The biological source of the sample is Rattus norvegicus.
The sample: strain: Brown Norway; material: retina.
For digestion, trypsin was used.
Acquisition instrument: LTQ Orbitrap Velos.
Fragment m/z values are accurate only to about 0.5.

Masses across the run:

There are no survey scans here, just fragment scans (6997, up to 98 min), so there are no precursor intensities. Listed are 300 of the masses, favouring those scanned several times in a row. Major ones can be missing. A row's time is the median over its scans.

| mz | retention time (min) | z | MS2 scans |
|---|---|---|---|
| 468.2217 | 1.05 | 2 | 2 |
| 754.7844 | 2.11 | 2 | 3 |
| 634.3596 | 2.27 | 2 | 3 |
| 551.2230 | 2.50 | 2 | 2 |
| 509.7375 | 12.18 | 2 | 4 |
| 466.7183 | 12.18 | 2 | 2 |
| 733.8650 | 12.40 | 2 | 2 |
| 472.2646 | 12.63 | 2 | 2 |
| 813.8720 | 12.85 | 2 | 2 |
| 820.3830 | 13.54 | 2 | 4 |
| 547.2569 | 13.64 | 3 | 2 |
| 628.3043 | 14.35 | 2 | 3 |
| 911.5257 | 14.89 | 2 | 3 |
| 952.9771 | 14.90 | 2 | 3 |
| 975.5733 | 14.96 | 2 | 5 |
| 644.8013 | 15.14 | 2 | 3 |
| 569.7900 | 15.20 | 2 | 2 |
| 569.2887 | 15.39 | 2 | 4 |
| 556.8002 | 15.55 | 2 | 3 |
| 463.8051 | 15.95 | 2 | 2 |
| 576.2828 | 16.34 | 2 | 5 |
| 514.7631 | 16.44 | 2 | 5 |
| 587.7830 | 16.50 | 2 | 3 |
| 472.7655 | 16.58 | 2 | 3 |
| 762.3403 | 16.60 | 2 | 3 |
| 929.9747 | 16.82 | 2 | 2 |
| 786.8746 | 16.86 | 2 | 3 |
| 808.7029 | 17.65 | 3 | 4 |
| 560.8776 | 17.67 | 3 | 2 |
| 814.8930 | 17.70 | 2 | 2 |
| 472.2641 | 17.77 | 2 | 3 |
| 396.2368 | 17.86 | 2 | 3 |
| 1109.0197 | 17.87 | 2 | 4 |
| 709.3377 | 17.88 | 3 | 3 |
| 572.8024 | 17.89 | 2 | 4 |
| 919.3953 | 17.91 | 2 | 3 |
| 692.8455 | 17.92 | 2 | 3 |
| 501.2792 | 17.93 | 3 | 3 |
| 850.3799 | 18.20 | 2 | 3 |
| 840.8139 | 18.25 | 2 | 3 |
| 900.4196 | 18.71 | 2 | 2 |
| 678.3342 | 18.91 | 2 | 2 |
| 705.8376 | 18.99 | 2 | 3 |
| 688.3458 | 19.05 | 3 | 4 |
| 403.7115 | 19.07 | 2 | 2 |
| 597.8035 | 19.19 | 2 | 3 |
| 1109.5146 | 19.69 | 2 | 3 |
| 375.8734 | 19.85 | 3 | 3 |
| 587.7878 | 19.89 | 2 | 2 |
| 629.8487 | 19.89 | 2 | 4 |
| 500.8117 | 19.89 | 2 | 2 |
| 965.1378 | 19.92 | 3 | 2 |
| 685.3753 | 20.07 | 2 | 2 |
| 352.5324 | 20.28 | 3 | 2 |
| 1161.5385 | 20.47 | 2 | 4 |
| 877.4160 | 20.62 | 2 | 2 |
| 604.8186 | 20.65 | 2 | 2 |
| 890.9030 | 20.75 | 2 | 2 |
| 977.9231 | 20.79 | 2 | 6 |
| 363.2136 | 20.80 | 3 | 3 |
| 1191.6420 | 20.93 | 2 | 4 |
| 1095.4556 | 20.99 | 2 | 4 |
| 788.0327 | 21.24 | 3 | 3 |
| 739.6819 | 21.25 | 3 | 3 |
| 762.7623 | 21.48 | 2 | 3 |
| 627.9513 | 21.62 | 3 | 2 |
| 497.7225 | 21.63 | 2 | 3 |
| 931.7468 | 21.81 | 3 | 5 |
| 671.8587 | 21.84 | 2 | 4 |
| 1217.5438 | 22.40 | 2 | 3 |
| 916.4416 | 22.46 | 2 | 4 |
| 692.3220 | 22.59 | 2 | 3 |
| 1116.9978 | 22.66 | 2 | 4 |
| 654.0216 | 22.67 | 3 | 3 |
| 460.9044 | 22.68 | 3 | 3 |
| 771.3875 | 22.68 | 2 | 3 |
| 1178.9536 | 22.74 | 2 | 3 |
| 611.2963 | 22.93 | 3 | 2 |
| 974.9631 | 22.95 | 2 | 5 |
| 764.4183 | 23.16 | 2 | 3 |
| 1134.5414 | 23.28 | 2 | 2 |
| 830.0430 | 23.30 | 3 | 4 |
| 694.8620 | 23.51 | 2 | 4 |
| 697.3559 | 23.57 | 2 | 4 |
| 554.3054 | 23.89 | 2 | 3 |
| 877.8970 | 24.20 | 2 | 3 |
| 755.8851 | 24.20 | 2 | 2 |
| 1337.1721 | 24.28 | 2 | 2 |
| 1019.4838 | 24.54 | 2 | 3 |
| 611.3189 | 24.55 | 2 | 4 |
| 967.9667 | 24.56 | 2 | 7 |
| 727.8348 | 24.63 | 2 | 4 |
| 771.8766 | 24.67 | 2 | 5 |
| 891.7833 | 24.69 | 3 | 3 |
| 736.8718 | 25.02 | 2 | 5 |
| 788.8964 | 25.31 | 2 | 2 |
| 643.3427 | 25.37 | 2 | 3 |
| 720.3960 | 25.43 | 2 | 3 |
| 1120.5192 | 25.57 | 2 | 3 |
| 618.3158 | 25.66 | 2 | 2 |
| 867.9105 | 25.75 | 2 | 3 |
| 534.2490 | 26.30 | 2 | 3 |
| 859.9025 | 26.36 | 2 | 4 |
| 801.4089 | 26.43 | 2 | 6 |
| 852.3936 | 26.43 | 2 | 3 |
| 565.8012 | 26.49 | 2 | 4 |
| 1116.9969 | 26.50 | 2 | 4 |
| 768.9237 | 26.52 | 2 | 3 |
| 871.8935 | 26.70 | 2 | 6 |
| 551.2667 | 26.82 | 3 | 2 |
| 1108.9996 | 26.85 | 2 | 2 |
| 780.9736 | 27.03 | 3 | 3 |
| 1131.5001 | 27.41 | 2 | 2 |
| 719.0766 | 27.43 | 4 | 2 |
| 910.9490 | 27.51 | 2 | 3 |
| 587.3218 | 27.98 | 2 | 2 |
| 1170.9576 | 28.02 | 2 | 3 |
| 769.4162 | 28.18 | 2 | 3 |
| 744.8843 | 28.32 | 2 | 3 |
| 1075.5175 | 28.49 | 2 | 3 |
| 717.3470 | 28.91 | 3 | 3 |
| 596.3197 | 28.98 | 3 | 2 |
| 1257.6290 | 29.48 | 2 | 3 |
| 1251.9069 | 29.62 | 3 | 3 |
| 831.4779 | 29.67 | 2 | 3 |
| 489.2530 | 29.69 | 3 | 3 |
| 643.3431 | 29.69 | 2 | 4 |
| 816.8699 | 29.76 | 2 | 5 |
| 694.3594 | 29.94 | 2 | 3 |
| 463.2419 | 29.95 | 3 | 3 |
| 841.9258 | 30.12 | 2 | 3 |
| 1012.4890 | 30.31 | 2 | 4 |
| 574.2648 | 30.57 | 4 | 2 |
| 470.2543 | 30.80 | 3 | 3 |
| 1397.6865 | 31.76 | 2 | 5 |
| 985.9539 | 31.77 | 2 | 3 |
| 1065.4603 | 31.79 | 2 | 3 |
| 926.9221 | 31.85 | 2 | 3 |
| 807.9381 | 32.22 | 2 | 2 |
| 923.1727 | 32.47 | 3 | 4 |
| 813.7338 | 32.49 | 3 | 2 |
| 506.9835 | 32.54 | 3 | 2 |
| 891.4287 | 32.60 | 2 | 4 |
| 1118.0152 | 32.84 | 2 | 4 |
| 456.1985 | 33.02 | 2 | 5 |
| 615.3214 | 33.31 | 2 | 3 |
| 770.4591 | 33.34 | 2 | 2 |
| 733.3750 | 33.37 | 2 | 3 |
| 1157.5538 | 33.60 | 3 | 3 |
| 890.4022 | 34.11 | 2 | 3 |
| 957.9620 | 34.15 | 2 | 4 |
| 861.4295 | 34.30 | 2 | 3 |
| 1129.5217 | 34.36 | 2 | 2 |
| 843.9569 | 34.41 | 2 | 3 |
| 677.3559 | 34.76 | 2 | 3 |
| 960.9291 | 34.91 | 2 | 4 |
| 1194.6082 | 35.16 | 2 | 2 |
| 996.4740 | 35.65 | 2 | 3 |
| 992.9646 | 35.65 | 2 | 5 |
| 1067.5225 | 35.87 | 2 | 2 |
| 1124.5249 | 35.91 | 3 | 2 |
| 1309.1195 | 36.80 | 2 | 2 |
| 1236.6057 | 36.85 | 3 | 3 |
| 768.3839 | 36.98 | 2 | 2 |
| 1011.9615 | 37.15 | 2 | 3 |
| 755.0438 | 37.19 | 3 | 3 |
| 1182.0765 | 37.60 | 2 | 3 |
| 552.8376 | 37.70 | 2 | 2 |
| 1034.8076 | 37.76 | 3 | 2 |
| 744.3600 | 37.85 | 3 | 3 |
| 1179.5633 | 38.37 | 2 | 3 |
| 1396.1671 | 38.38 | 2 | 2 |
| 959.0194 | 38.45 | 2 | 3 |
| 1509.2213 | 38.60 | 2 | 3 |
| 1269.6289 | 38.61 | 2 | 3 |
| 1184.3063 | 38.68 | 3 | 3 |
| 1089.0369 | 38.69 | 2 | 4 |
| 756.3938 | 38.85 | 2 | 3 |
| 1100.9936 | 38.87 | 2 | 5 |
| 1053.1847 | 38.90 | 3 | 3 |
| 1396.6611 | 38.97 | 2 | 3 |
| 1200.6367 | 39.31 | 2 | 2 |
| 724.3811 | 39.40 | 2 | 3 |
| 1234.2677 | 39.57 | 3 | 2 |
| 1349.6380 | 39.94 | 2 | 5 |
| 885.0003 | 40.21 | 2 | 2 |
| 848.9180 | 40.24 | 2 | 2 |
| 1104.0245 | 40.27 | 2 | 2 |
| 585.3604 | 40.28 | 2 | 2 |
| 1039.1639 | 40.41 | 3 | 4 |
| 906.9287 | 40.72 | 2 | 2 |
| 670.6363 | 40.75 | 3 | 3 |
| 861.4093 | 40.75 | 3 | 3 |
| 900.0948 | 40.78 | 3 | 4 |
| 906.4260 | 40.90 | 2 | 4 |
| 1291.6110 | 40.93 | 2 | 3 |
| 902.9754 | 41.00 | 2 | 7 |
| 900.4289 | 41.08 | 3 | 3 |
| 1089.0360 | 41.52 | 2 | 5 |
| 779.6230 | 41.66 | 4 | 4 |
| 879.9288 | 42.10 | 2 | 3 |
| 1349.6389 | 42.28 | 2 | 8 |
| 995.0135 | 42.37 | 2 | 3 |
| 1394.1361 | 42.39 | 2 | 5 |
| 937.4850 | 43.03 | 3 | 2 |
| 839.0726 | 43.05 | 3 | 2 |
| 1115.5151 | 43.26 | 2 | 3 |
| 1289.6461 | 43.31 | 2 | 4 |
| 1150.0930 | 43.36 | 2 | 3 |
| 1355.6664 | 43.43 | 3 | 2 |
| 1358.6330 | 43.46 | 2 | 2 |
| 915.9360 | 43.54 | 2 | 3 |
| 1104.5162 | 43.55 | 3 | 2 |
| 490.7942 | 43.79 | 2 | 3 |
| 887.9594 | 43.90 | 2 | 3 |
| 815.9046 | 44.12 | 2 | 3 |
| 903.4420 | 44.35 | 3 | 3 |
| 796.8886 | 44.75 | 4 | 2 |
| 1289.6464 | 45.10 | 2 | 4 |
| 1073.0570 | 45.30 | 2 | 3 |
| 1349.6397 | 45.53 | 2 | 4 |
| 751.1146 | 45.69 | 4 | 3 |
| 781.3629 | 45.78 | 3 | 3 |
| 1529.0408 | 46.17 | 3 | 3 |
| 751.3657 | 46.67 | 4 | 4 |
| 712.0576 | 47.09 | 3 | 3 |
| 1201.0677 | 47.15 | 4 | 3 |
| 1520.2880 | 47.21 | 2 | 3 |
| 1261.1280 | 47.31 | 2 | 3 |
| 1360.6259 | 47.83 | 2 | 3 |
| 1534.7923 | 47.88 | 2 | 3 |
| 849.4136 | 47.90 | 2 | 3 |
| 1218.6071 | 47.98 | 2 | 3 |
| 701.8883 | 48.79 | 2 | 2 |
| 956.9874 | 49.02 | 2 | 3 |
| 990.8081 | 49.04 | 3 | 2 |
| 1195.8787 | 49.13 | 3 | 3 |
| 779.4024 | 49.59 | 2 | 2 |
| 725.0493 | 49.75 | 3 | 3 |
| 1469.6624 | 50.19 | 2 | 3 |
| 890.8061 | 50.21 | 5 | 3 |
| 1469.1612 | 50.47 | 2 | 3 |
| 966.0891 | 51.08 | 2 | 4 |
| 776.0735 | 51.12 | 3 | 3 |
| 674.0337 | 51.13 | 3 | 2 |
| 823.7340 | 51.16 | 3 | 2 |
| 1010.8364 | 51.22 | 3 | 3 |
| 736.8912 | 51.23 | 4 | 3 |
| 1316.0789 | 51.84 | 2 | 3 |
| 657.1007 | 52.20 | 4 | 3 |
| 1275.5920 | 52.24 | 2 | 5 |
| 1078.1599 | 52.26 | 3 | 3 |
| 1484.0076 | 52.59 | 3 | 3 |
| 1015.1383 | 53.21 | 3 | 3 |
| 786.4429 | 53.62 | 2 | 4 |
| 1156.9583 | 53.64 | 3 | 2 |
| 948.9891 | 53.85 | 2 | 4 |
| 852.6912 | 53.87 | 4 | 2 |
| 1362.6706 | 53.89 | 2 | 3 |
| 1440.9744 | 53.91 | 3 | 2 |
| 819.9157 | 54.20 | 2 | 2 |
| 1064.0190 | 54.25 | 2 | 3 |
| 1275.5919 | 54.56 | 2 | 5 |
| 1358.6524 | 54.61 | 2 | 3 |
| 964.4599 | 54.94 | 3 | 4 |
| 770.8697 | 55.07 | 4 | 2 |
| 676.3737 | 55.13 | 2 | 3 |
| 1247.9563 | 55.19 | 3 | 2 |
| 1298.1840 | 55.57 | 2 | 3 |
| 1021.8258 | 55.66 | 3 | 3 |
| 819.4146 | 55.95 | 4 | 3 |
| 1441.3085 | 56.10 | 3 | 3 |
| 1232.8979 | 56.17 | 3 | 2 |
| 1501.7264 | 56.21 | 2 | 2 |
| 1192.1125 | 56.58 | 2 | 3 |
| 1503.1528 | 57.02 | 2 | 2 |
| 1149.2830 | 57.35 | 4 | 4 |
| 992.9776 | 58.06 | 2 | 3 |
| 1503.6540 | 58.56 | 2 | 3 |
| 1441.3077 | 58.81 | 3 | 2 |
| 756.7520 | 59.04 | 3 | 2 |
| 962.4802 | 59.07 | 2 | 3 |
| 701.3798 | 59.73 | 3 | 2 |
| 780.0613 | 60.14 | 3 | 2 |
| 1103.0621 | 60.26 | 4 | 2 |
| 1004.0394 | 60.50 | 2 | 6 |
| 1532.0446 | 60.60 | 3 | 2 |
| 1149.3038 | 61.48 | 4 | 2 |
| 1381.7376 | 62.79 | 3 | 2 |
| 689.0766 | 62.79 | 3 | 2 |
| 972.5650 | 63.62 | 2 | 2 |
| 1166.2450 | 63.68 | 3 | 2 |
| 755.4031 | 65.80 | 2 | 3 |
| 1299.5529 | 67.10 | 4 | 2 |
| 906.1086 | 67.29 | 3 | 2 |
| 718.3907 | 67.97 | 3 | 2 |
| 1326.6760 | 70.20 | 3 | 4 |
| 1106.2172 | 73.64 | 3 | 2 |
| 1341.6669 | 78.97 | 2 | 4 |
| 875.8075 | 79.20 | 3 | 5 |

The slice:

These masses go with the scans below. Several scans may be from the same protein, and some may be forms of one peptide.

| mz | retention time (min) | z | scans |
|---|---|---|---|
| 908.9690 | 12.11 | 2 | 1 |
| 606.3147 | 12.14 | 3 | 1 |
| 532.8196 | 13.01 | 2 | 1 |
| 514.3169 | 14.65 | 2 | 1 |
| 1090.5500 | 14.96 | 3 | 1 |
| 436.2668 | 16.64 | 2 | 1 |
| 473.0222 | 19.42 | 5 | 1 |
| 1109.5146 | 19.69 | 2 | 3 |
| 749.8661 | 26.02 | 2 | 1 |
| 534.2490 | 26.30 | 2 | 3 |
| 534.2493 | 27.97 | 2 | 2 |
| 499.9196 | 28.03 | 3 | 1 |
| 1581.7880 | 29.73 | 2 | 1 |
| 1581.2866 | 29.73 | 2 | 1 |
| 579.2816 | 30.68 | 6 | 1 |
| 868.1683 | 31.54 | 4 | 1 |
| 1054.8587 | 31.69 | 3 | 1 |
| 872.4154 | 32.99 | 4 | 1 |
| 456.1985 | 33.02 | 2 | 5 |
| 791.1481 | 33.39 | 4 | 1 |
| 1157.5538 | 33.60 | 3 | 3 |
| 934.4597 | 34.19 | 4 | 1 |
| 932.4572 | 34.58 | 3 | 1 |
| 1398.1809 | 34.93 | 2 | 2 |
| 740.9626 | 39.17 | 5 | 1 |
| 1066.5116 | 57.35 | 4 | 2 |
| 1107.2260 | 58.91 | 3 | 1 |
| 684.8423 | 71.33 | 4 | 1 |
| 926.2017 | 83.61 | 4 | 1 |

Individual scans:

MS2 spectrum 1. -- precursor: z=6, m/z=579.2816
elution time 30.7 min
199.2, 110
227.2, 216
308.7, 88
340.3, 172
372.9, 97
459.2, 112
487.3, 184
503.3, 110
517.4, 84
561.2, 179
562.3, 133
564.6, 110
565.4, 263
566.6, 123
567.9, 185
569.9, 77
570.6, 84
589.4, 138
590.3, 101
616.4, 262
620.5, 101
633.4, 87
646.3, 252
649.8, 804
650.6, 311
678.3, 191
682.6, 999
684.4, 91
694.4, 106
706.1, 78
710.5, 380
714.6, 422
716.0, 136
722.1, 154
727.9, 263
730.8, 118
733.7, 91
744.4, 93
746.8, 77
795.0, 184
Peptide: IIIFEQENFQGHSHELSGPC(cam)PNLKETGMEK at M+1 (very likely)
Peak annotations:
565.4 y5
694.4 y6
227.2 b2
340.3 b3
487.3 b4
616.4 b5
744.4 b6
199.2 a2
730.8 y13++ or y20-H2O+++

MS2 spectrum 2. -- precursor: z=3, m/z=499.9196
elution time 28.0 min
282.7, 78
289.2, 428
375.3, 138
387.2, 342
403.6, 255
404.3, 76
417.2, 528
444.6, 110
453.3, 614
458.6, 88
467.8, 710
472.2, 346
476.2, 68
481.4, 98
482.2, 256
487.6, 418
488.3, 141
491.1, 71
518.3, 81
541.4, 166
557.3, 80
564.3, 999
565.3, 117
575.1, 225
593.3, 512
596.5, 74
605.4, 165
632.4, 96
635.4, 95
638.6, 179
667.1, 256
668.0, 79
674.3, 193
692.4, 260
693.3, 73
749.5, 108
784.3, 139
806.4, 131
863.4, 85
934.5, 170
Peptide: FSSATVVGNAFQGGR (near certain)
Peak annotations:
289.2 y3
417.2 y4
564.3 y5
282.7 y5++
635.4 y6
806.4 y8
403.6 y8++
453.3 y9++
632.4 y13++
593.3 b6
692.4 b7
863.4 b9
934.5 b10
467.8 b10++
541.4 b11++
605.4 b12++
667.1 y14-H2O++
476.2 b5-H2O
674.3 b7-H2O
596.5 b12-H2O++
375.3 y7++ or b8++
749.5 y7 or b8
565.3 y5 isotope
693.3 b7 isotope

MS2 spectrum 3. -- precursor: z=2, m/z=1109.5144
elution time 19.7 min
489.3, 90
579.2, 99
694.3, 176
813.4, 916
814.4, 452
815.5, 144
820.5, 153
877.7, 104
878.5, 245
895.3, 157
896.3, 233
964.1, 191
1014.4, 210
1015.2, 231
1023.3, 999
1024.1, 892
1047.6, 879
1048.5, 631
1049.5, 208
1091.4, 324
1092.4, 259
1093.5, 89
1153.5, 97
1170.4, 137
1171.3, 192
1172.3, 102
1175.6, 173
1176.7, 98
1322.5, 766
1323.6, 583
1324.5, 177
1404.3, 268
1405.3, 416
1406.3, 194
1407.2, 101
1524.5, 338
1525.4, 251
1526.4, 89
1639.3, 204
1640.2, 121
Peptide: GDYKDN(deam)SDFGAPHPQVQSVR (very likely)
Peak annotations:
489.3 y4
813.4 y7
1047.6 y9
1175.6 y11
1322.5 y12
1524.5 y14
820.5 y15++
877.7 y16++
1023.3 y18++
579.2 b5
694.3 b6
896.3 b8
1171.3 b11
1405.3 b13
1153.5 b11-H2O
1015.2 a9
814.4 y7 isotope
1048.5 y9 isotope
1172.3 b11 isotope
1176.7 y11 isotope
1323.6 y12 isotope
1406.3 b13 isotope
1525.4 y14 isotope

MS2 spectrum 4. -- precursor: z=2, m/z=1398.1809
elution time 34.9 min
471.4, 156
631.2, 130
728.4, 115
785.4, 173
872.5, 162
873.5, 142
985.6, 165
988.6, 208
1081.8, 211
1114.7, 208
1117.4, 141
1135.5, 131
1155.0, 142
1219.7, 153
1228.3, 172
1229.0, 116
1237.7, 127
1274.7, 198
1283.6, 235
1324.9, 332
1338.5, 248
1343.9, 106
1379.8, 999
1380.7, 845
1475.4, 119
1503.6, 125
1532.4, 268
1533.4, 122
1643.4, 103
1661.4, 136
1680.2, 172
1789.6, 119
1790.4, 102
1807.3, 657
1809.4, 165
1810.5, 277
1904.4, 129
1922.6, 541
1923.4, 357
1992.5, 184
Peptide: IIIFEQEN(deam)FQGHSHELSGPC(cam)PNLK (very likely); alternatively IIIFEQENFQ(deam)GHSHELSGPC(cam)PNLK (long shot)
Peak annotations under the best match:
471.4 y4
631.2 y5
728.4 y6
785.4 y7
872.5 y8
985.6 y9
1114.7 y10
1338.5 y12
1922.6 y17
1155.0 y20++
988.6 b8
1135.5 b9
1324.9 b23++
1081.8 y19-H2O++
1219.7 y21-H2O++
1117.4 b9-H2O
1923.4 y17 isotope

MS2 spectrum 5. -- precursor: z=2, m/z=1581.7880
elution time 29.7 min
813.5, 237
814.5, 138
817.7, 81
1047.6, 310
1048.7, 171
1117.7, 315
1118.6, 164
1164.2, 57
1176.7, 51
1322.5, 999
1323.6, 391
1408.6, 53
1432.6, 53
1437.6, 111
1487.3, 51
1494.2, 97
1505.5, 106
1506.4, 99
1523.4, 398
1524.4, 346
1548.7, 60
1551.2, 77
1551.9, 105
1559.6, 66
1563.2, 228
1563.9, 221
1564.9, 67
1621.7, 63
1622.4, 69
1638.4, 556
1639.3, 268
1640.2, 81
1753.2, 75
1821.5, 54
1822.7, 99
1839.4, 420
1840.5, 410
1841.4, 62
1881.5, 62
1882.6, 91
Peptide: GLQYLLEKGDYKDNSDFGAPHPQVQSVR at M+1 (very likely)
Peak annotations:
813.5 y7
1047.6 y9
1322.5 y12
1437.6 y13
1432.6 y25++
817.7 b7
1117.7 b10
1408.6 b12
1494.2 b27++
1621.7 y15-NH3
1164.2 y21-H2O++
1487.3 y26-H2O++
1822.7 b16-NH3
814.5 y7 isotope
1048.7 y9 isotope
1323.6 y12 isotope

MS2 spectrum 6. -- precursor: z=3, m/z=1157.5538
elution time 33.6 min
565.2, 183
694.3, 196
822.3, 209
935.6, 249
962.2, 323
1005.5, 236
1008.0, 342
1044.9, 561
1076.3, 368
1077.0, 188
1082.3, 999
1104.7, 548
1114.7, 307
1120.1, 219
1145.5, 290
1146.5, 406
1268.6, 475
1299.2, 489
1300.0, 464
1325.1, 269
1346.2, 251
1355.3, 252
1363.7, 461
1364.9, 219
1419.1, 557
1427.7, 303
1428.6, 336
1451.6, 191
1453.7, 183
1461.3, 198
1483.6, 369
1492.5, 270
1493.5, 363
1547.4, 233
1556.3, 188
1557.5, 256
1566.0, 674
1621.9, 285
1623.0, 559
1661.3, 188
Peptide: IIIFEQENFQGHSHELSGPC(cam)PNLKETGMEK at M+1 (likely); alternatively IIIFEQENFQGHSHELSGPC(cam)PN(deam)LKETGMEK (long shot)
Peak annotations under the best match:
565.2 y5
694.3 y6
822.3 y7
935.6 y8
1146.5 y10
1547.4 y14
1008.0 y18++
1076.3 y19++
1104.7 y20++
1299.2 y23++
1363.7 y24++
1427.7 y25++
1492.5 y26++
1566.0 y27++
962.2 b16++
1005.5 b17++
1325.1 b23++
1453.7 b25++

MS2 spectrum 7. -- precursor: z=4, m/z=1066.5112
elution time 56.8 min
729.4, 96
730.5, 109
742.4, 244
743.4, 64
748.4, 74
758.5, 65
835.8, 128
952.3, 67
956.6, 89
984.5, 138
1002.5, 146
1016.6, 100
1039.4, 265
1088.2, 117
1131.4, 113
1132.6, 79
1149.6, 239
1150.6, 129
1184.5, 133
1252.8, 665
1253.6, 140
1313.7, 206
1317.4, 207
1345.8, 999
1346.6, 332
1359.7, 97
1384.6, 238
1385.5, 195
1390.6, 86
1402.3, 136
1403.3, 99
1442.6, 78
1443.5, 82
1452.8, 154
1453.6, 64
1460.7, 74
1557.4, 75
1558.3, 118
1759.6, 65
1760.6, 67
Peptide: WGQEEVSSVFPLTLGEPFEVEVSADTEHFHIYAQEQK (very likely)
Peak annotations:
1016.6 y8
952.3 y16++
1252.8 y21++
835.8 y21+++
1317.4 y22++
1345.8 y23++
1402.3 y24++
1452.8 y25++
1558.3 y27++
1088.2 y28+++
729.4 b6
1149.6 b10
1359.7 b12
1460.7 b13
748.4 y6-H2O
984.5 b9-H2O
1442.6 b13-H2O
1002.5 b9 or b18++
1150.6 b10 isotope

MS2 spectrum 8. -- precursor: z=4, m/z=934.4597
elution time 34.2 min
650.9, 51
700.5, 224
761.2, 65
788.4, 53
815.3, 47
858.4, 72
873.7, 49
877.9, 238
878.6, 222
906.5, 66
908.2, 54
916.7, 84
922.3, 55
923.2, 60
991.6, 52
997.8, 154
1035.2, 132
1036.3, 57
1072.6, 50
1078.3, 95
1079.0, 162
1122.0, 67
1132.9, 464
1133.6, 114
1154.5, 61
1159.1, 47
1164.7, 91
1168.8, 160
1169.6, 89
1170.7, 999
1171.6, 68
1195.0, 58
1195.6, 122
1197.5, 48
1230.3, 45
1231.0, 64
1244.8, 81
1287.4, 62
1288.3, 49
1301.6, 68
Peptide: IILYENPNFTGKKMEIVDDDVPSFHAHGYQEK (very likely)
Peak annotations:
761.2 y6
650.9 y11++
700.5 y12++
922.3 y16++
877.9 y23+++
1078.3 y28+++
1132.9 y29+++
1168.8 b20++
1035.2 y27+++ or y18-NH3++

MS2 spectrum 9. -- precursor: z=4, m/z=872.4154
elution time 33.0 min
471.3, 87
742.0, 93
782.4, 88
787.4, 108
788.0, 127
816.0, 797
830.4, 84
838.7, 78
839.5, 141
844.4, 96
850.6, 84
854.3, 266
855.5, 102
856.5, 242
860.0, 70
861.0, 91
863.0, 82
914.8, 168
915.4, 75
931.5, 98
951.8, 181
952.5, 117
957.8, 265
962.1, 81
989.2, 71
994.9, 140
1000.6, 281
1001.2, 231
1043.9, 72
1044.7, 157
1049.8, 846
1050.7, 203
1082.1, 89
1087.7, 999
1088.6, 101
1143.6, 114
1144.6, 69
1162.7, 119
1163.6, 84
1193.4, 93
Peptide: IIIFEQENFQGHSHELSGPC(cam)PNLKETGM(ox)EK at M+1 (toss-up); alternatively IIIFEQENFQGHSHELSGPC(cam)PN(deam)LKETGM(ox)EK (long shot); alternatively IIIFEQEN(deam)FQGHSHELSGPC(cam)PNLKETGM(ox)EK (long shot)
Peak annotations under the best match:
782.4 y14++
838.7 y15++
957.8 y25+++
1000.6 y26+++
1049.8 y27+++
962.1 b16++
856.5 b7-NH3
1162.7 y10 or b20++

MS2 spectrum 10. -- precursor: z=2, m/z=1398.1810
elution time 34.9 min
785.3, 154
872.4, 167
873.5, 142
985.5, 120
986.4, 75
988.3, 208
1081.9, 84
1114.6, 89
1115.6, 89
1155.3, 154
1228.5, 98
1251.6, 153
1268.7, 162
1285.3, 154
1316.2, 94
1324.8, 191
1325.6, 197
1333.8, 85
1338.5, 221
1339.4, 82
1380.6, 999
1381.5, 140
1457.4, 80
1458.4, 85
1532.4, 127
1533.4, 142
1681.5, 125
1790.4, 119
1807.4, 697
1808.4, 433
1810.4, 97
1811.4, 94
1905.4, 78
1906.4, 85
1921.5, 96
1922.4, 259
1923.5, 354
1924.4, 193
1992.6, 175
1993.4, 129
Same precursor as scan 4 and at about the same time. Shared peaks include that scan's b8, y7, y8, y9, y10, y12 and y20++.
Peptide: IIIFEQEN(deam)FQGHSHELSGPC(cam)PNLK (very likely); alternatively IIIFEQENFQ(deam)GHSHELSGPC(cam)PNLK (long shot)
Peak annotations under the best match:
785.3 y7
872.4 y8
985.5 y9
1114.6 y10
1251.6 y11
1338.5 y12
1532.4 y14
1807.4 y16
1155.3 y20++
1228.5 y21++
1285.3 y22++
988.3 b8
1681.5 b14
1268.7 b22++
986.4 y9 isotope
1339.4 y12 isotope
1533.4 y14 isotope
1808.4 y16 isotope

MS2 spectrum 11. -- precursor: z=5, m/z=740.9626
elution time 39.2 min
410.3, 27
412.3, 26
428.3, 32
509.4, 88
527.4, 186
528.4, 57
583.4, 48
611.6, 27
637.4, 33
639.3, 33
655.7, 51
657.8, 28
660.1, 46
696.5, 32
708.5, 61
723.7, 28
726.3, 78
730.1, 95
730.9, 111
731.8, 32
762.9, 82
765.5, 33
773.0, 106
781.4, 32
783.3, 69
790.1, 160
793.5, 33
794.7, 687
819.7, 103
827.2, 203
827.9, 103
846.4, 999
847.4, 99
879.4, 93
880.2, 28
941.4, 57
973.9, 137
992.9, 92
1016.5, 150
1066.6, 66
Peptide: AGSVLVQAGPWVGYEQANC(cam)KGEQFVFEKGEYPR (very likely)
Peak annotations:
793.5 y13++
730.1 y18+++
773.0 y19+++
827.2 y20+++
846.4 y21+++
879.4 y22+++
973.9 y24+++
992.9 y25+++
1016.5 y26+++
428.3 b5
527.4 b6
726.3 b8
783.3 b9
1066.6 b11
410.3 b5-H2O
509.4 b6-H2O
637.4 b7-H2O
708.5 b8-H2O
528.4 b6 isotope

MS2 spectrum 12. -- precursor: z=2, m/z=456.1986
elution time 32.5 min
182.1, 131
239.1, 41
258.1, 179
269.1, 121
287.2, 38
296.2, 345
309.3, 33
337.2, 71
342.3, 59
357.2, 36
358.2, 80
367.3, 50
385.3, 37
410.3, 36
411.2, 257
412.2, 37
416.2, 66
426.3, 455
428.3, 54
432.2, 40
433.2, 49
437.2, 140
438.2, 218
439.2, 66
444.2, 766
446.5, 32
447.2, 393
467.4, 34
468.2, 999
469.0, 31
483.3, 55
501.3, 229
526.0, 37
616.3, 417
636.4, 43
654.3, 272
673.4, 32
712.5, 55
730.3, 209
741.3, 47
Peptide: GLSWGDGGY (near certain)
Peak annotations:
182.1 y1
239.1 y2
296.2 y3
411.2 y4
468.2 y5
654.3 y6
741.3 y7
258.1 b3
444.2 b4
501.3 b5
616.3 b6
673.4 b7
730.3 b8
426.3 b4-H2O
483.3 b5-H2O
712.5 b8-H2O
416.2 a4
447.2 precursor-H2O++
412.2 y4 isotope

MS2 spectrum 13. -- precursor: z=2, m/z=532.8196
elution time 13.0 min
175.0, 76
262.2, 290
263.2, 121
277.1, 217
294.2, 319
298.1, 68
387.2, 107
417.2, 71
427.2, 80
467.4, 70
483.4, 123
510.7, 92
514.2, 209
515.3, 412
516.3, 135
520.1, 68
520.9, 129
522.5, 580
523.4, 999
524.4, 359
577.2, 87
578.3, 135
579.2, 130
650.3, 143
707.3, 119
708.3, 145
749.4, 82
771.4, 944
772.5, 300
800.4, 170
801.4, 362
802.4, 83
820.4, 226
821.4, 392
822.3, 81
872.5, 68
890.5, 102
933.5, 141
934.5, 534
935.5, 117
Peptide: HRPLATITR (likely)
Peak annotations:
175.0 y1
771.4 y7
294.2 b2
890.5 b8
277.1 b2-NH3
872.5 b8-H2O
523.4 precursor-H2O++
772.5 y7 isotope

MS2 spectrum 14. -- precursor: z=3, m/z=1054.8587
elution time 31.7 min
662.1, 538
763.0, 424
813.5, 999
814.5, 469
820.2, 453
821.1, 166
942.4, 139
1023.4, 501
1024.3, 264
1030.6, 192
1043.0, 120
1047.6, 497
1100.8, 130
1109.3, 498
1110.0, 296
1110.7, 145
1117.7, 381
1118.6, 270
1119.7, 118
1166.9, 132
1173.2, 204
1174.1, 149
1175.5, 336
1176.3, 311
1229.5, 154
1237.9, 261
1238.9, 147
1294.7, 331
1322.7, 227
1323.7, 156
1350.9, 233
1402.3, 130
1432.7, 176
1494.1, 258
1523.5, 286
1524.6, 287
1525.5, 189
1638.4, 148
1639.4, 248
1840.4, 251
Relative to scan 3, the neutral mass is about 944.54 Da heavier. Shared peaks include scan 3's y7, y9, y12 and y18++. Moved by the same mass: that scan's b5 to 1523.5 (b13 here).
Peptide: GLQYLLEKGDYKDN(deam)SDFGAPHPQVQSVR (very likely)
Peak annotations:
813.5 y7
1047.6 y9
1322.7 y12
662.1 y12++
763.0 y14++
942.4 y17++
1023.4 y18++
1109.3 y20++
1237.9 y22++
1294.7 y23++
1350.9 y24++
1432.7 y25++
1117.7 b10
1523.5 b13
820.2 y15++ or b14++
1166.9 b21-NH3++ or b21-H2O++
1175.5 y11 or b21++
1229.5 y22-NH3++ or y22-H2O++
814.5 y7 isotope
1323.7 y12 isotope

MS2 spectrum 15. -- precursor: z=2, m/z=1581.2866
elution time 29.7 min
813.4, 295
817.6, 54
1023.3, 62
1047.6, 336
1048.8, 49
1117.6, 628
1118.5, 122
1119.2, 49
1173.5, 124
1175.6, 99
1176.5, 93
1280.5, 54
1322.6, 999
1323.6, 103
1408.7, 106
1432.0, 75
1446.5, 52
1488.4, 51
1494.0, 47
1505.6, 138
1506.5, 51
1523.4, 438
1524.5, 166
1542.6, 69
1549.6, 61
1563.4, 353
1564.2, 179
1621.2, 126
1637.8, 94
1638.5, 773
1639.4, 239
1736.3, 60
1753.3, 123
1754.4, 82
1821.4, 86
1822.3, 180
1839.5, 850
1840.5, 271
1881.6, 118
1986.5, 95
Relative to scan 14, this peptide measures about 1.00 Da lighter. Shared peaks include scan 14's b10, b13, y7, y9, y12 and y18++.
Peptide: GLQYLLEKGDYKDNSDFGAPHPQVQSVR (very likely)
Peak annotations:
813.4 y7
1047.6 y9
1175.6 y11
1322.6 y12
1638.5 y15
1881.6 y17
1023.3 y18++
1173.5 y21++
1432.0 y25++
817.6 b7
1117.6 b10
1280.5 b11
1408.7 b12
1523.4 b13
1637.8 b14
1839.5 b16
1494.0 b27++
1505.6 b13-H2O
1048.8 y9 isotope
1323.6 y12 isotope
1639.4 y15 isotope
1840.5 b16 isotope

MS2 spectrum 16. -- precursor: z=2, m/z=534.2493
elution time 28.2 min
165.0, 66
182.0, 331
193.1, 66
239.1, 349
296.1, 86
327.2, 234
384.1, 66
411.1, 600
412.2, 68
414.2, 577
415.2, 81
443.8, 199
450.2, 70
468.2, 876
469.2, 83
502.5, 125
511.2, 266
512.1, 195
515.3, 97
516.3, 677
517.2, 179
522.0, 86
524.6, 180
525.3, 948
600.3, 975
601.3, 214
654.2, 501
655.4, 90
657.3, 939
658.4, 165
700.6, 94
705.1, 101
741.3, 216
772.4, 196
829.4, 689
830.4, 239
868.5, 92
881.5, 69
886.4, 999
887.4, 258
Against scan 12, this peptide measures about 156.10 Da heavier. The peaks in common include that scan's y1, y2, y3, y4, y5, y6 and y7. Shifted by that mass: scan 12's b3 to 414.2 (b4 here), b4 to 600.3 (b5 here), b5 to 657.3 (b6 here), b6 to 772.4 (b7 here), b7 to 829.4 (b8 here).
Peptide: RGLSWGDGGY (near certain)
Peak annotations:
182.0 y1
239.1 y2
296.1 y3
411.1 y4
468.2 y5
654.2 y6
741.3 y7
327.2 b3
414.2 b4
600.3 b5
657.3 b6
772.4 b7
829.4 b8
886.4 b9
443.8 b9++
165.0 y1-NH3
450.2 y5-H2O
525.3 precursor-H2O++
412.2 y4 isotope
415.2 b4 isotope
469.2 y5 isotope
601.3 b5 isotope
655.4 y6 isotope
658.4 b6 isotope
830.4 b8 isotope
887.4 b9 isotope

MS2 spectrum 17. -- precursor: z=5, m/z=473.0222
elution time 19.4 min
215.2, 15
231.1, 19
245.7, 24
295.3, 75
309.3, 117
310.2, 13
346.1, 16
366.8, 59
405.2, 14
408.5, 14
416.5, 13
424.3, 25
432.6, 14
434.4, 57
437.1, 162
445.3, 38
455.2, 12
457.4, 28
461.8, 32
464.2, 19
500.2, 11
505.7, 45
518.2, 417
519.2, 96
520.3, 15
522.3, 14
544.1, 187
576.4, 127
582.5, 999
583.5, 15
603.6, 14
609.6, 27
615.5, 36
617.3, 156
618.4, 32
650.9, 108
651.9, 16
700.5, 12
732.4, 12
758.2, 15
Peptide: KM(ox)EIVDDDVPSFHAHGYQEK (very likely)
Peak annotations:
650.9 y11++
434.4 y11+++
505.7 y13+++
544.1 y14+++
582.5 y15+++
518.2 b4
617.3 b5
309.3 b5++
366.8 b6++
424.3 b7++
576.4 y15-H2O+++
519.2 b4 isotope
618.4 b5 isotope

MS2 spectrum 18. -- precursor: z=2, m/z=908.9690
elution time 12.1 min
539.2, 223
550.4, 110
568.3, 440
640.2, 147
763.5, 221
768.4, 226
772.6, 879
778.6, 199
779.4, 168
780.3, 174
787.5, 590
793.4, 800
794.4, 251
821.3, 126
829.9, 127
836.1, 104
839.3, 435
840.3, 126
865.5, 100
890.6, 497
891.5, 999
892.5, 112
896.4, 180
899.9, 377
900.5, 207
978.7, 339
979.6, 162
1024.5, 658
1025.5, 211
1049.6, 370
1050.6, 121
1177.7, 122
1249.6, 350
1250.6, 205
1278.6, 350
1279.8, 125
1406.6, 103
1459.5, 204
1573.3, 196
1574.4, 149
Peptide: ASDHQTQAGKPQPLNPK (near certain)
Peak annotations:
568.3 y5
793.4 y7
978.7 y9
1049.6 y10
1177.7 y11
1278.6 y12
1406.6 y13
772.6 y14++
829.9 y15++
539.2 b5
640.2 b6
768.4 b7
839.3 b8
896.4 b9
1024.5 b10
1249.6 b12
787.5 b15++
836.1 b16++
550.4 y5-H2O
763.5 y14-H2O++
821.3 b8-H2O
899.9 precursor-H2O++
794.4 y7 isotope
840.3 b8 isotope
979.6 y9 isotope
1025.5 b10 isotope
1050.6 y10 isotope
1250.6 b12 isotope
1279.8 y12 isotope

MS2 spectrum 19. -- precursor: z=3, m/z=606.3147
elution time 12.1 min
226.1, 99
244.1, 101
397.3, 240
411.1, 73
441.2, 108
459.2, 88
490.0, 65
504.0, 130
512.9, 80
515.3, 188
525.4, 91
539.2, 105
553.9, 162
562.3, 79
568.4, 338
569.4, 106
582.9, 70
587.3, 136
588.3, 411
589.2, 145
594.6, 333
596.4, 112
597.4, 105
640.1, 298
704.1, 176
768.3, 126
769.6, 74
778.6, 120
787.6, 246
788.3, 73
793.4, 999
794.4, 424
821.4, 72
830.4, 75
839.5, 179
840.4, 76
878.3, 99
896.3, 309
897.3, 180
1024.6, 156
Same neutral mass as scan 18, in a different charge state and at about the same time. The peaks in common include scan 18's b7, b8, b9, b10, b15++, y5, y7 and y15++.
Peptide: ASDHQTQAGKPQPLNPK (near certain)
Peak annotations:
244.1 y2
568.4 y5
793.4 y7
397.3 y7++
490.0 y9++
640.1 y12++
704.1 y13++
515.3 y14+++
830.4 y15++
553.9 y15+++
582.9 y16+++
411.1 b4
539.2 b5
768.3 b7
839.5 b8
896.3 b9
1024.6 b10
512.9 b10++
787.6 b15++
226.1 y2-H2O
878.3 b9-H2O
778.6 b15-H2O++
525.4 y10++ or b15+++
569.4 y5 isotope
794.4 y7 isotope
840.4 b8 isotope
897.3 b9 isotope

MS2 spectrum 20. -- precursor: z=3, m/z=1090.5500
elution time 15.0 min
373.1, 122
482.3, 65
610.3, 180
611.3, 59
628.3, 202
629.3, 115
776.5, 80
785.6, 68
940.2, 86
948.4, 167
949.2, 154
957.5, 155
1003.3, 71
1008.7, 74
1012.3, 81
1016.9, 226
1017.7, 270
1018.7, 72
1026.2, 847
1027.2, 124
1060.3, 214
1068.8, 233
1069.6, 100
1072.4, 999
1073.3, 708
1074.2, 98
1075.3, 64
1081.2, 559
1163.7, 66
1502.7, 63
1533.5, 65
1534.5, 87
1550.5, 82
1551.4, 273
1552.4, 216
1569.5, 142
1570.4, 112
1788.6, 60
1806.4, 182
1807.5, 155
Peptide: TISPMVMDAKAVAGNISDPGLQKSFLDSGYR at M+1 (toss-up)
Peak annotations:
482.3 y4
1072.4 y9
957.5 y27+++
940.2 y17-H2O++
1026.2 b21-H2O++ or b30-H2O+++
1073.3 y9 isotope

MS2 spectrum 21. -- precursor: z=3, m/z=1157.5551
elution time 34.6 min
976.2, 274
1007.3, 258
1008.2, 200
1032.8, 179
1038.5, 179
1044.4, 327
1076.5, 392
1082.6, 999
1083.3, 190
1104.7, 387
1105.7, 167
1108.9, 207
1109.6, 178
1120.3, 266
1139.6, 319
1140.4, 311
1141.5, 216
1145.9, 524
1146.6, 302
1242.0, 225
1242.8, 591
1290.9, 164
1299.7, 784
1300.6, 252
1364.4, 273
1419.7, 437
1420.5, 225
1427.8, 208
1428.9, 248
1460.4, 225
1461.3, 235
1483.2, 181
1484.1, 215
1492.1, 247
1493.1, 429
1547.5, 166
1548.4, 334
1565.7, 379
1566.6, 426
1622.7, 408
Peptide: IIIFEQENFQGHSHELSGPC(cam)PNLKETGMEK at M+1 (likely)
Peak annotations:
1547.5 y14
1007.3 y18++
1104.7 y20++
1242.0 y22++
1427.8 y25++
1492.1 y26++
1565.7 y27++
1044.4 y27+++
1622.7 y28++
1082.6 b19++
1108.9 b29+++
1483.2 y26-H2O++

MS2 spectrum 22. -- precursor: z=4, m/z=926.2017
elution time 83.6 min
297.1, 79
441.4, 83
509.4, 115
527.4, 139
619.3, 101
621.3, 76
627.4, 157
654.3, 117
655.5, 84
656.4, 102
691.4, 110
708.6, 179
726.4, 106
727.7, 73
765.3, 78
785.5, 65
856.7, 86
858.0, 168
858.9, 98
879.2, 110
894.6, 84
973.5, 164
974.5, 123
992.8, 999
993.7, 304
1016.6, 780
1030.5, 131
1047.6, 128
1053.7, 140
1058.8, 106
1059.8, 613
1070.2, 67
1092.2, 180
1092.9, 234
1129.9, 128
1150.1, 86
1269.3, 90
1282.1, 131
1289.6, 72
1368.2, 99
Peptide: AGSVLVQAGPWVGYEQANC(cam)KGEQ(deam)FVFEKGEYPR (toss-up); alternatively AGSVLVQAGPWVGYEQANC(cam)KGEQFVFEKGEYPR at M+1 (long shot); alternatively AGSVLVQAGPWVGYEQAN(deam)C(cam)KGEQFVFEKGEYPR (long shot)
Peak annotations under the best match:
621.3 y5
1030.5 y17++
1269.3 y21++
992.8 y25+++
1016.6 y26+++
1092.2 y28+++
527.4 b6
726.4 b8
1058.8 b20++
1289.6 b24++
1150.1 y19-H2O++
297.1 b4-H2O
509.4 b6-H2O

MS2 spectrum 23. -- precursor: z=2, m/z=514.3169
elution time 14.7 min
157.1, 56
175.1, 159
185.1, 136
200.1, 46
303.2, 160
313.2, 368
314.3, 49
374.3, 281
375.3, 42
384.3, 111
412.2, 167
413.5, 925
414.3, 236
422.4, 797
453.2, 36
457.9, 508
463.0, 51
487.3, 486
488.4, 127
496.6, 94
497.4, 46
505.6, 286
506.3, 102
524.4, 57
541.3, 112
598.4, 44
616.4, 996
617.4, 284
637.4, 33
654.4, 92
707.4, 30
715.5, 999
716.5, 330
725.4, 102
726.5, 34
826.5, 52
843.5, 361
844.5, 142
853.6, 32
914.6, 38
Peptide: LAQVELAKR (near certain)
Peak annotations:
175.1 y1
303.2 y2
374.3 y3
487.3 y4
616.4 y5
715.5 y6
843.5 y7
422.4 y7++
914.6 y8
457.9 y8++
185.1 b2
313.2 b3
412.2 b4
541.3 b5
654.4 b6
725.4 b7
853.6 b8
598.4 y5-H2O
826.5 y7-NH3
524.4 b5-NH3
637.4 b6-NH3
707.4 b7-H2O
384.3 a4
505.6 precursor-H2O++
375.3 y3 isotope
488.4 y4 isotope
617.4 y5 isotope
716.5 y6 isotope
726.5 b7 isotope
844.5 y7 isotope

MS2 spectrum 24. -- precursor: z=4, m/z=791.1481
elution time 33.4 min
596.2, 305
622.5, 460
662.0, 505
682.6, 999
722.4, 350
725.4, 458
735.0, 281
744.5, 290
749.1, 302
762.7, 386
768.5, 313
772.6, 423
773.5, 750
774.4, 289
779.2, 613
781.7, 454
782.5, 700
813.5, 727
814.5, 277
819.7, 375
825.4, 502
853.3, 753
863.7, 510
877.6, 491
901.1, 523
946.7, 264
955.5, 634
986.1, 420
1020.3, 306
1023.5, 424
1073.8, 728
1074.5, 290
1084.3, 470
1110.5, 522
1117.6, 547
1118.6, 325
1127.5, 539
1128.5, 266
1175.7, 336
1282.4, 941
Same neutral mass as scan 15, in a different charge state, but 4 min later. Recurring here: that scan's b10, y7, y11 and y18++.
Peptide: GLQYLLEKGDYKDNSDFGAPHPQVQSVR (very likely)
Peak annotations:
813.5 y7
1175.7 y11
877.6 y16++
1023.5 y18++
782.5 y21+++
955.5 y25+++
1117.6 b10
762.7 y14++ or b13++
819.7 b14++ or y15++
814.5 y7 isotope

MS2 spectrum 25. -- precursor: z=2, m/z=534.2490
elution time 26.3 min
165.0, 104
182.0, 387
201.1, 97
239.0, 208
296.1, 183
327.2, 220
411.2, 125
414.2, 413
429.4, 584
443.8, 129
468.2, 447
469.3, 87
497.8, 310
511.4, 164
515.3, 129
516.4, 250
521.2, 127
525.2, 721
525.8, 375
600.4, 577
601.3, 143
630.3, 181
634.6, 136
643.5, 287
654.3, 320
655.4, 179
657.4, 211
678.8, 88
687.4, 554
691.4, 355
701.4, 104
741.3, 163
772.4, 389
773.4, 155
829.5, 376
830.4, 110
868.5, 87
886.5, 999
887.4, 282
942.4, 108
The same precursor as scan 16, but 2 min earlier. The peaks in common include that scan's b9++, y1, y2, y3, y4, y5, y6 and y7.
Peptide: RGLSWGDGGY (near certain)
Peak annotations:
182.0 y1
239.0 y2
296.1 y3
411.2 y4
468.2 y5
654.3 y6
741.3 y7
327.2 b3
414.2 b4
600.4 b5
657.4 b6
772.4 b7
829.5 b8
886.5 b9
443.8 b9++
525.2 precursor-H2O++
469.3 y5 isotope
601.3 b5 isotope
655.4 y6 isotope
773.4 b7 isotope
830.4 b8 isotope
887.4 b9 isotope

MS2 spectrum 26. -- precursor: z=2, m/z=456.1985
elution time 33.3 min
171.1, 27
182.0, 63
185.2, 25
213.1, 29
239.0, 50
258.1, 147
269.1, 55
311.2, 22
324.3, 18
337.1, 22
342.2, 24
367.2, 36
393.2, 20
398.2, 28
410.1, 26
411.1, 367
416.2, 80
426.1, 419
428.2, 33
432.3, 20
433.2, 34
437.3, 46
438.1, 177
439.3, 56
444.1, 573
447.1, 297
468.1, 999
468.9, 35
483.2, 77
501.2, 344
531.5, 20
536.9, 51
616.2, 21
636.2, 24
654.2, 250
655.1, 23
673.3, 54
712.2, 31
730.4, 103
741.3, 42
The same precursor as scan 12. The peaks in common include scan 12's b7, b8, y1, y2, y4, y5, y6 and y7.
Peptide: GLSWGDGGY (near certain)
Peak annotations:
182.0 y1
239.0 y2
411.1 y4
468.1 y5
654.2 y6
741.3 y7
171.1 b2
258.1 b3
444.1 b4
501.2 b5
616.2 b6
673.3 b7
730.4 b8
393.2 y4-H2O
636.2 y6-H2O
426.1 b4-H2O
483.2 b5-H2O
712.2 b8-H2O
416.2 a4
447.1 precursor-H2O++
655.1 y6 isotope

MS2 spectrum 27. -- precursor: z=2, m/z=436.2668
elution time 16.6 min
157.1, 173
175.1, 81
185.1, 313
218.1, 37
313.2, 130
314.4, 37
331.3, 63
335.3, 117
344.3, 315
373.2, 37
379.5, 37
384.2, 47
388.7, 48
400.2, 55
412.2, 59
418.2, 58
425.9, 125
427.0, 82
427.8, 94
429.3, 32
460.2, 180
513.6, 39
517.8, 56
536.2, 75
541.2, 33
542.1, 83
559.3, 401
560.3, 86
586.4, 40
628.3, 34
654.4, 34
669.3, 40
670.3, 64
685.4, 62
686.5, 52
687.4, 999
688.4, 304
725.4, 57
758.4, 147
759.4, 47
Relative to scan 23, this peptide measures about 156.10 Da lighter. Shared peaks include scan 23's b2, b3, b4, b6 and b7. Shifted by that mass: that scan's y3 to 218.1 (y2 here), y4 to 331.3 (y3 here), y5 to 460.2 (y4 here), y6 to 559.3 (y5 here), y7 to 687.4 (y6 here).
Peptide: LAQVELAK (near certain)
Peak annotations:
218.1 y2
331.3 y3
460.2 y4
559.3 y5
687.4 y6
344.3 y6++
758.4 y7
185.1 b2
313.2 b3
412.2 b4
654.4 b6
725.4 b7
670.3 y6-NH3
335.3 y6-H2O++
157.1 a2
384.2 a4
560.3 y5 isotope
688.4 y6 isotope
759.4 y7 isotope

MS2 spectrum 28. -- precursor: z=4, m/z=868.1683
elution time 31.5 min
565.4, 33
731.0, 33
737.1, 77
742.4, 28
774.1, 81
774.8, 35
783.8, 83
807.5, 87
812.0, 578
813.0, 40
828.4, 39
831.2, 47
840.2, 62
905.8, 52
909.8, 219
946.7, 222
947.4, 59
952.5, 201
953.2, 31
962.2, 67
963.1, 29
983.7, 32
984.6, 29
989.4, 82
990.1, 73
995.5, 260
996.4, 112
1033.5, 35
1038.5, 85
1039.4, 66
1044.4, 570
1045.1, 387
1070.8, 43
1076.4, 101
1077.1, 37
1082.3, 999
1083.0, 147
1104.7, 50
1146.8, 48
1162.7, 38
Peptide: IIIFEQENFQGHSHELSGPC(cam)PNLKETGMEK (near certain)
Peak annotations:
565.4 y5
1146.8 y10
1104.7 y20++
909.8 y24+++
952.5 y25+++
995.5 y26+++
1044.4 y27+++
962.2 b16++
1083.0 b19++
1162.7 b20++

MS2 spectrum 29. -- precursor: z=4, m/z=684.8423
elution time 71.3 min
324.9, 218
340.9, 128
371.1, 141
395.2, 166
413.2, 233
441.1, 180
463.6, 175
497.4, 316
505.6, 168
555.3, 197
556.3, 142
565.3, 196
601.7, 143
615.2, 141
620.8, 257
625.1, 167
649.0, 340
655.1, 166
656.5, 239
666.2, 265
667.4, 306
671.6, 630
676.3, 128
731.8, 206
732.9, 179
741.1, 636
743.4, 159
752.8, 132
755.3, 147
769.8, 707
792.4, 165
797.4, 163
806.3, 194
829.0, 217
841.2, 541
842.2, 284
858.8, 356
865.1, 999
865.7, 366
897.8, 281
Peptide: unassigned

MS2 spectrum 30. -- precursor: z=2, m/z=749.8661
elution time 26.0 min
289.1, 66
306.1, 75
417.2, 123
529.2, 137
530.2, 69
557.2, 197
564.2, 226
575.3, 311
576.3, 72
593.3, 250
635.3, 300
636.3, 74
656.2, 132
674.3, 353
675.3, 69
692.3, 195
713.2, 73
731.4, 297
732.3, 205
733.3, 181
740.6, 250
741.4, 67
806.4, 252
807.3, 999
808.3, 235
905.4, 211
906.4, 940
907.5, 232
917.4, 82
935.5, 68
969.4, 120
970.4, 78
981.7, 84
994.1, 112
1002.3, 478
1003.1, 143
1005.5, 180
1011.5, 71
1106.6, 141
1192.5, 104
Against scan 2, the neutral mass is about 0.98 Da heavier. Shared peaks include scan 2's b6, b7, y3, y4, y5 and y6.
Peptide: FSSATVVGN(deam)AFQGGR (very likely)
Peak annotations:
289.1 y3
417.2 y4
564.2 y5
635.3 y6
807.3 y8
906.4 y9
1005.5 y10
1106.6 y11
593.3 b6
692.3 b7
935.5 b10
575.3 b6-H2O
674.3 b7-H2O
917.4 b10-H2O
1192.5 b12-H2O
576.3 b6-H2O isotope
636.3 y6 isotope
675.3 b7-H2O isotope
808.3 y8 isotope
907.5 y9 isotope

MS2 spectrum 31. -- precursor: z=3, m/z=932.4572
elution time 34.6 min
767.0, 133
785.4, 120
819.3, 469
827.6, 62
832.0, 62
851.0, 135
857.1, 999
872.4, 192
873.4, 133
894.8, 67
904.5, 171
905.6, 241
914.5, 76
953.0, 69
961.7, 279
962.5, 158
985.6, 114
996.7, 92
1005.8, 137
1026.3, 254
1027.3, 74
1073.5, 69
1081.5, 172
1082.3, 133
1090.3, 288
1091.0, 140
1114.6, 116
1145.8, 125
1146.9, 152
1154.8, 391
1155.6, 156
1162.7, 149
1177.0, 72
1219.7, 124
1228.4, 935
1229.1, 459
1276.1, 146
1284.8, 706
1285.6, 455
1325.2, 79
Peptide: IIIFEQENFQGHSHELSGPC(cam)PNLK at M+1 (toss-up); alternatively IIIFEQEN(deam)FQGHSHELSGPC(cam)PNLK (long shot); alternatively IIIFEQENFQ(deam)GHSHELSGPC(cam)PNLK (long shot); alternatively IIIFEQ(deam)ENFQGHSHELSGPC(cam)PNLK (long shot)
Peak annotations under the best match:
785.4 y7
872.4 y8
985.6 y9
1114.6 y10
767.0 y14++
904.5 y16++
961.7 y17++
1026.3 y18++
1090.3 y19++
1154.8 y20++
1228.4 y21++
819.3 y21+++
1284.8 y22++
857.1 y22+++
894.8 y23+++
905.6 b15++
962.5 b16++
1005.8 b17++
1162.7 b20++
832.0 b14-H2O++
996.7 b17-H2O++
1073.5 b19-H2O++

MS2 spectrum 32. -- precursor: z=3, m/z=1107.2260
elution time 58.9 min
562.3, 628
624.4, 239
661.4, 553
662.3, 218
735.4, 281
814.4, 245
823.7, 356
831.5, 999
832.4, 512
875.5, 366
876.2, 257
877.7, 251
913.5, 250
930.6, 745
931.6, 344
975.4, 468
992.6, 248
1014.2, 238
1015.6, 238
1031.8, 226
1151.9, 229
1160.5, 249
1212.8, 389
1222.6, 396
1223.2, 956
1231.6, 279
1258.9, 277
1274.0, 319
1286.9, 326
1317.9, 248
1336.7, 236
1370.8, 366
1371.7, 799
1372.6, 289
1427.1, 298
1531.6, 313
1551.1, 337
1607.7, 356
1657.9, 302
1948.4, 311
Peptide: SILATSSSQPVWLTAMNC(cam)PTSGVVGLVNC(cam)LR at M+1 (very likely)
Peak annotations:
562.3 y4
661.4 y5
831.5 y7
930.6 y8
1371.7 y13
1531.6 y14
823.7 y15++
975.4 y18++
1031.8 y19++
1222.6 y22++
1286.9 y23++
875.5 b9
1370.8 b13
913.5 y8-NH3
1014.2 b19-H2O++
1427.1 b28-H2O++
814.4 y7-NH3 or y15-H2O++
662.3 y5 isotope
832.4 y7 isotope
931.6 y8 isotope
1372.6 y13 isotope

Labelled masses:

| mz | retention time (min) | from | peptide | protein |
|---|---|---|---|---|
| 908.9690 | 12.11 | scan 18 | ASDHQTQAGKPQPLNPK | Crybb2 |
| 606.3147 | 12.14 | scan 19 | ASDHQTQAGKPQPLNPK | Crybb2 |
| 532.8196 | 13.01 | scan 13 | HRPLATITR (uncertain) | Grifin, if the peptide is right |
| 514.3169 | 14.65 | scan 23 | LAQVELAKR | Grifin |
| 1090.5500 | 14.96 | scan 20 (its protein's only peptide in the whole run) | TISPMVMDAKAVAGNISDPGLQKSFLDSGYR at M+1 (uncertain) | Vcl, if the peptide is right (rests on one peptide) |
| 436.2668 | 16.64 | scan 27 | LAQVELAK | Grifin |
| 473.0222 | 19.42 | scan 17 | KM(ox)EIVDDDVPSFHAHGYQEK | Crybb2 |
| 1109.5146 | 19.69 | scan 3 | GDYKDN(deam)SDFGAPHPQVQSVR | Crybb2 |
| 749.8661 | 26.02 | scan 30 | FSSATVVGN(deam)AFQGGR | Grifin |
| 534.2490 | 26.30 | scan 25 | RGLSWGDGGY | Grifin |
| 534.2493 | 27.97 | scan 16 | RGLSWGDGGY | Grifin |
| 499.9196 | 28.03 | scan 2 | FSSATVVGNAFQGGR | Grifin |
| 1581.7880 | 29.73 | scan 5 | GLQYLLEKGDYKDNSDFGAPHPQVQSVR at M+1 | Crybb2 |
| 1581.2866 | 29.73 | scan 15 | GLQYLLEKGDYKDNSDFGAPHPQVQSVR | Crybb2 |
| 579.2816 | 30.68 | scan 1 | IIIFEQENFQGHSHELSGPC(cam)PNLKETGMEK at M+1 | Crybb2 |
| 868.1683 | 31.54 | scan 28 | IIIFEQENFQGHSHELSGPC(cam)PNLKETGMEK | Crybb2 |
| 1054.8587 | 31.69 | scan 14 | GLQYLLEKGDYKDN(deam)SDFGAPHPQVQSVR | Crybb2 |
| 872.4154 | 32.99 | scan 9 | IIIFEQENFQGHSHELSGPC(cam)PNLKETGM(ox)EK at M+1 (only a guess) | Crybb2, if the peptide is right |
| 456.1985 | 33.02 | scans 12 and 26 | GLSWGDGGY | Grifin |
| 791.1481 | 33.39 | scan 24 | GLQYLLEKGDYKDNSDFGAPHPQVQSVR | Crybb2 |
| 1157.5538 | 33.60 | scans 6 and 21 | IIIFEQENFQGHSHELSGPC(cam)PNLKETGMEK at M+1 (uncertain) | Crybb2, if the peptide is right |
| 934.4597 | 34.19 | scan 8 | IILYENPNFTGKKMEIVDDDVPSFHAHGYQEK | Crybb2 |
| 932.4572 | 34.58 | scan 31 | IIIFEQENFQGHSHELSGPC(cam)PNLK at M+1 (modification uncertain) | Crybb2 |
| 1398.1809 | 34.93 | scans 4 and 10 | IIIFEQEN(deam)FQGHSHELSGPC(cam)PNLK (site uncertain) | Crybb2 |
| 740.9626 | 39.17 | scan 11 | AGSVLVQAGPWVGYEQANC(cam)KGEQFVFEKGEYPR | Crybb2 |
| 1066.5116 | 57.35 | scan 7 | WGQEEVSSVFPLTLGEPFEVEVSADTEHFHIYAQEQK | Grifin |
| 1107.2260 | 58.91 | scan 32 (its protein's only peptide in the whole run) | SILATSSSQPVWLTAMNC(cam)PTSGVVGLVNC(cam)LR at M+1 | Fasn (rests on one peptide) |
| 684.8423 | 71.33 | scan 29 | unassigned | - |
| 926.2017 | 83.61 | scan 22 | AGSVLVQAGPWVGYEQANC(cam)KGEQ(deam)FVFEKGEYPR (only a guess) | Crybb2, if the peptide is right |

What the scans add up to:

- Scans 1, 3, 4, 5, 8, 10, 11, 14, 15, 17, 18, 19, 24, 28 and 31: 8 peptides of Beta-crystallin B2 (Crybb2, P62697). These scans cover residues 2-81, 109-140 and 161-188 of its 205 residues. Scans 6, 9, 21 and 22 may belong here too.
- Scans 2, 7, 12, 16, 23, 25, 26, 27 and 30: 6 peptides of Grifin (Grifin, O88644). These scans cover residues 51-102 and 127-144 of its 144 residues. Scan 13 may belong here too.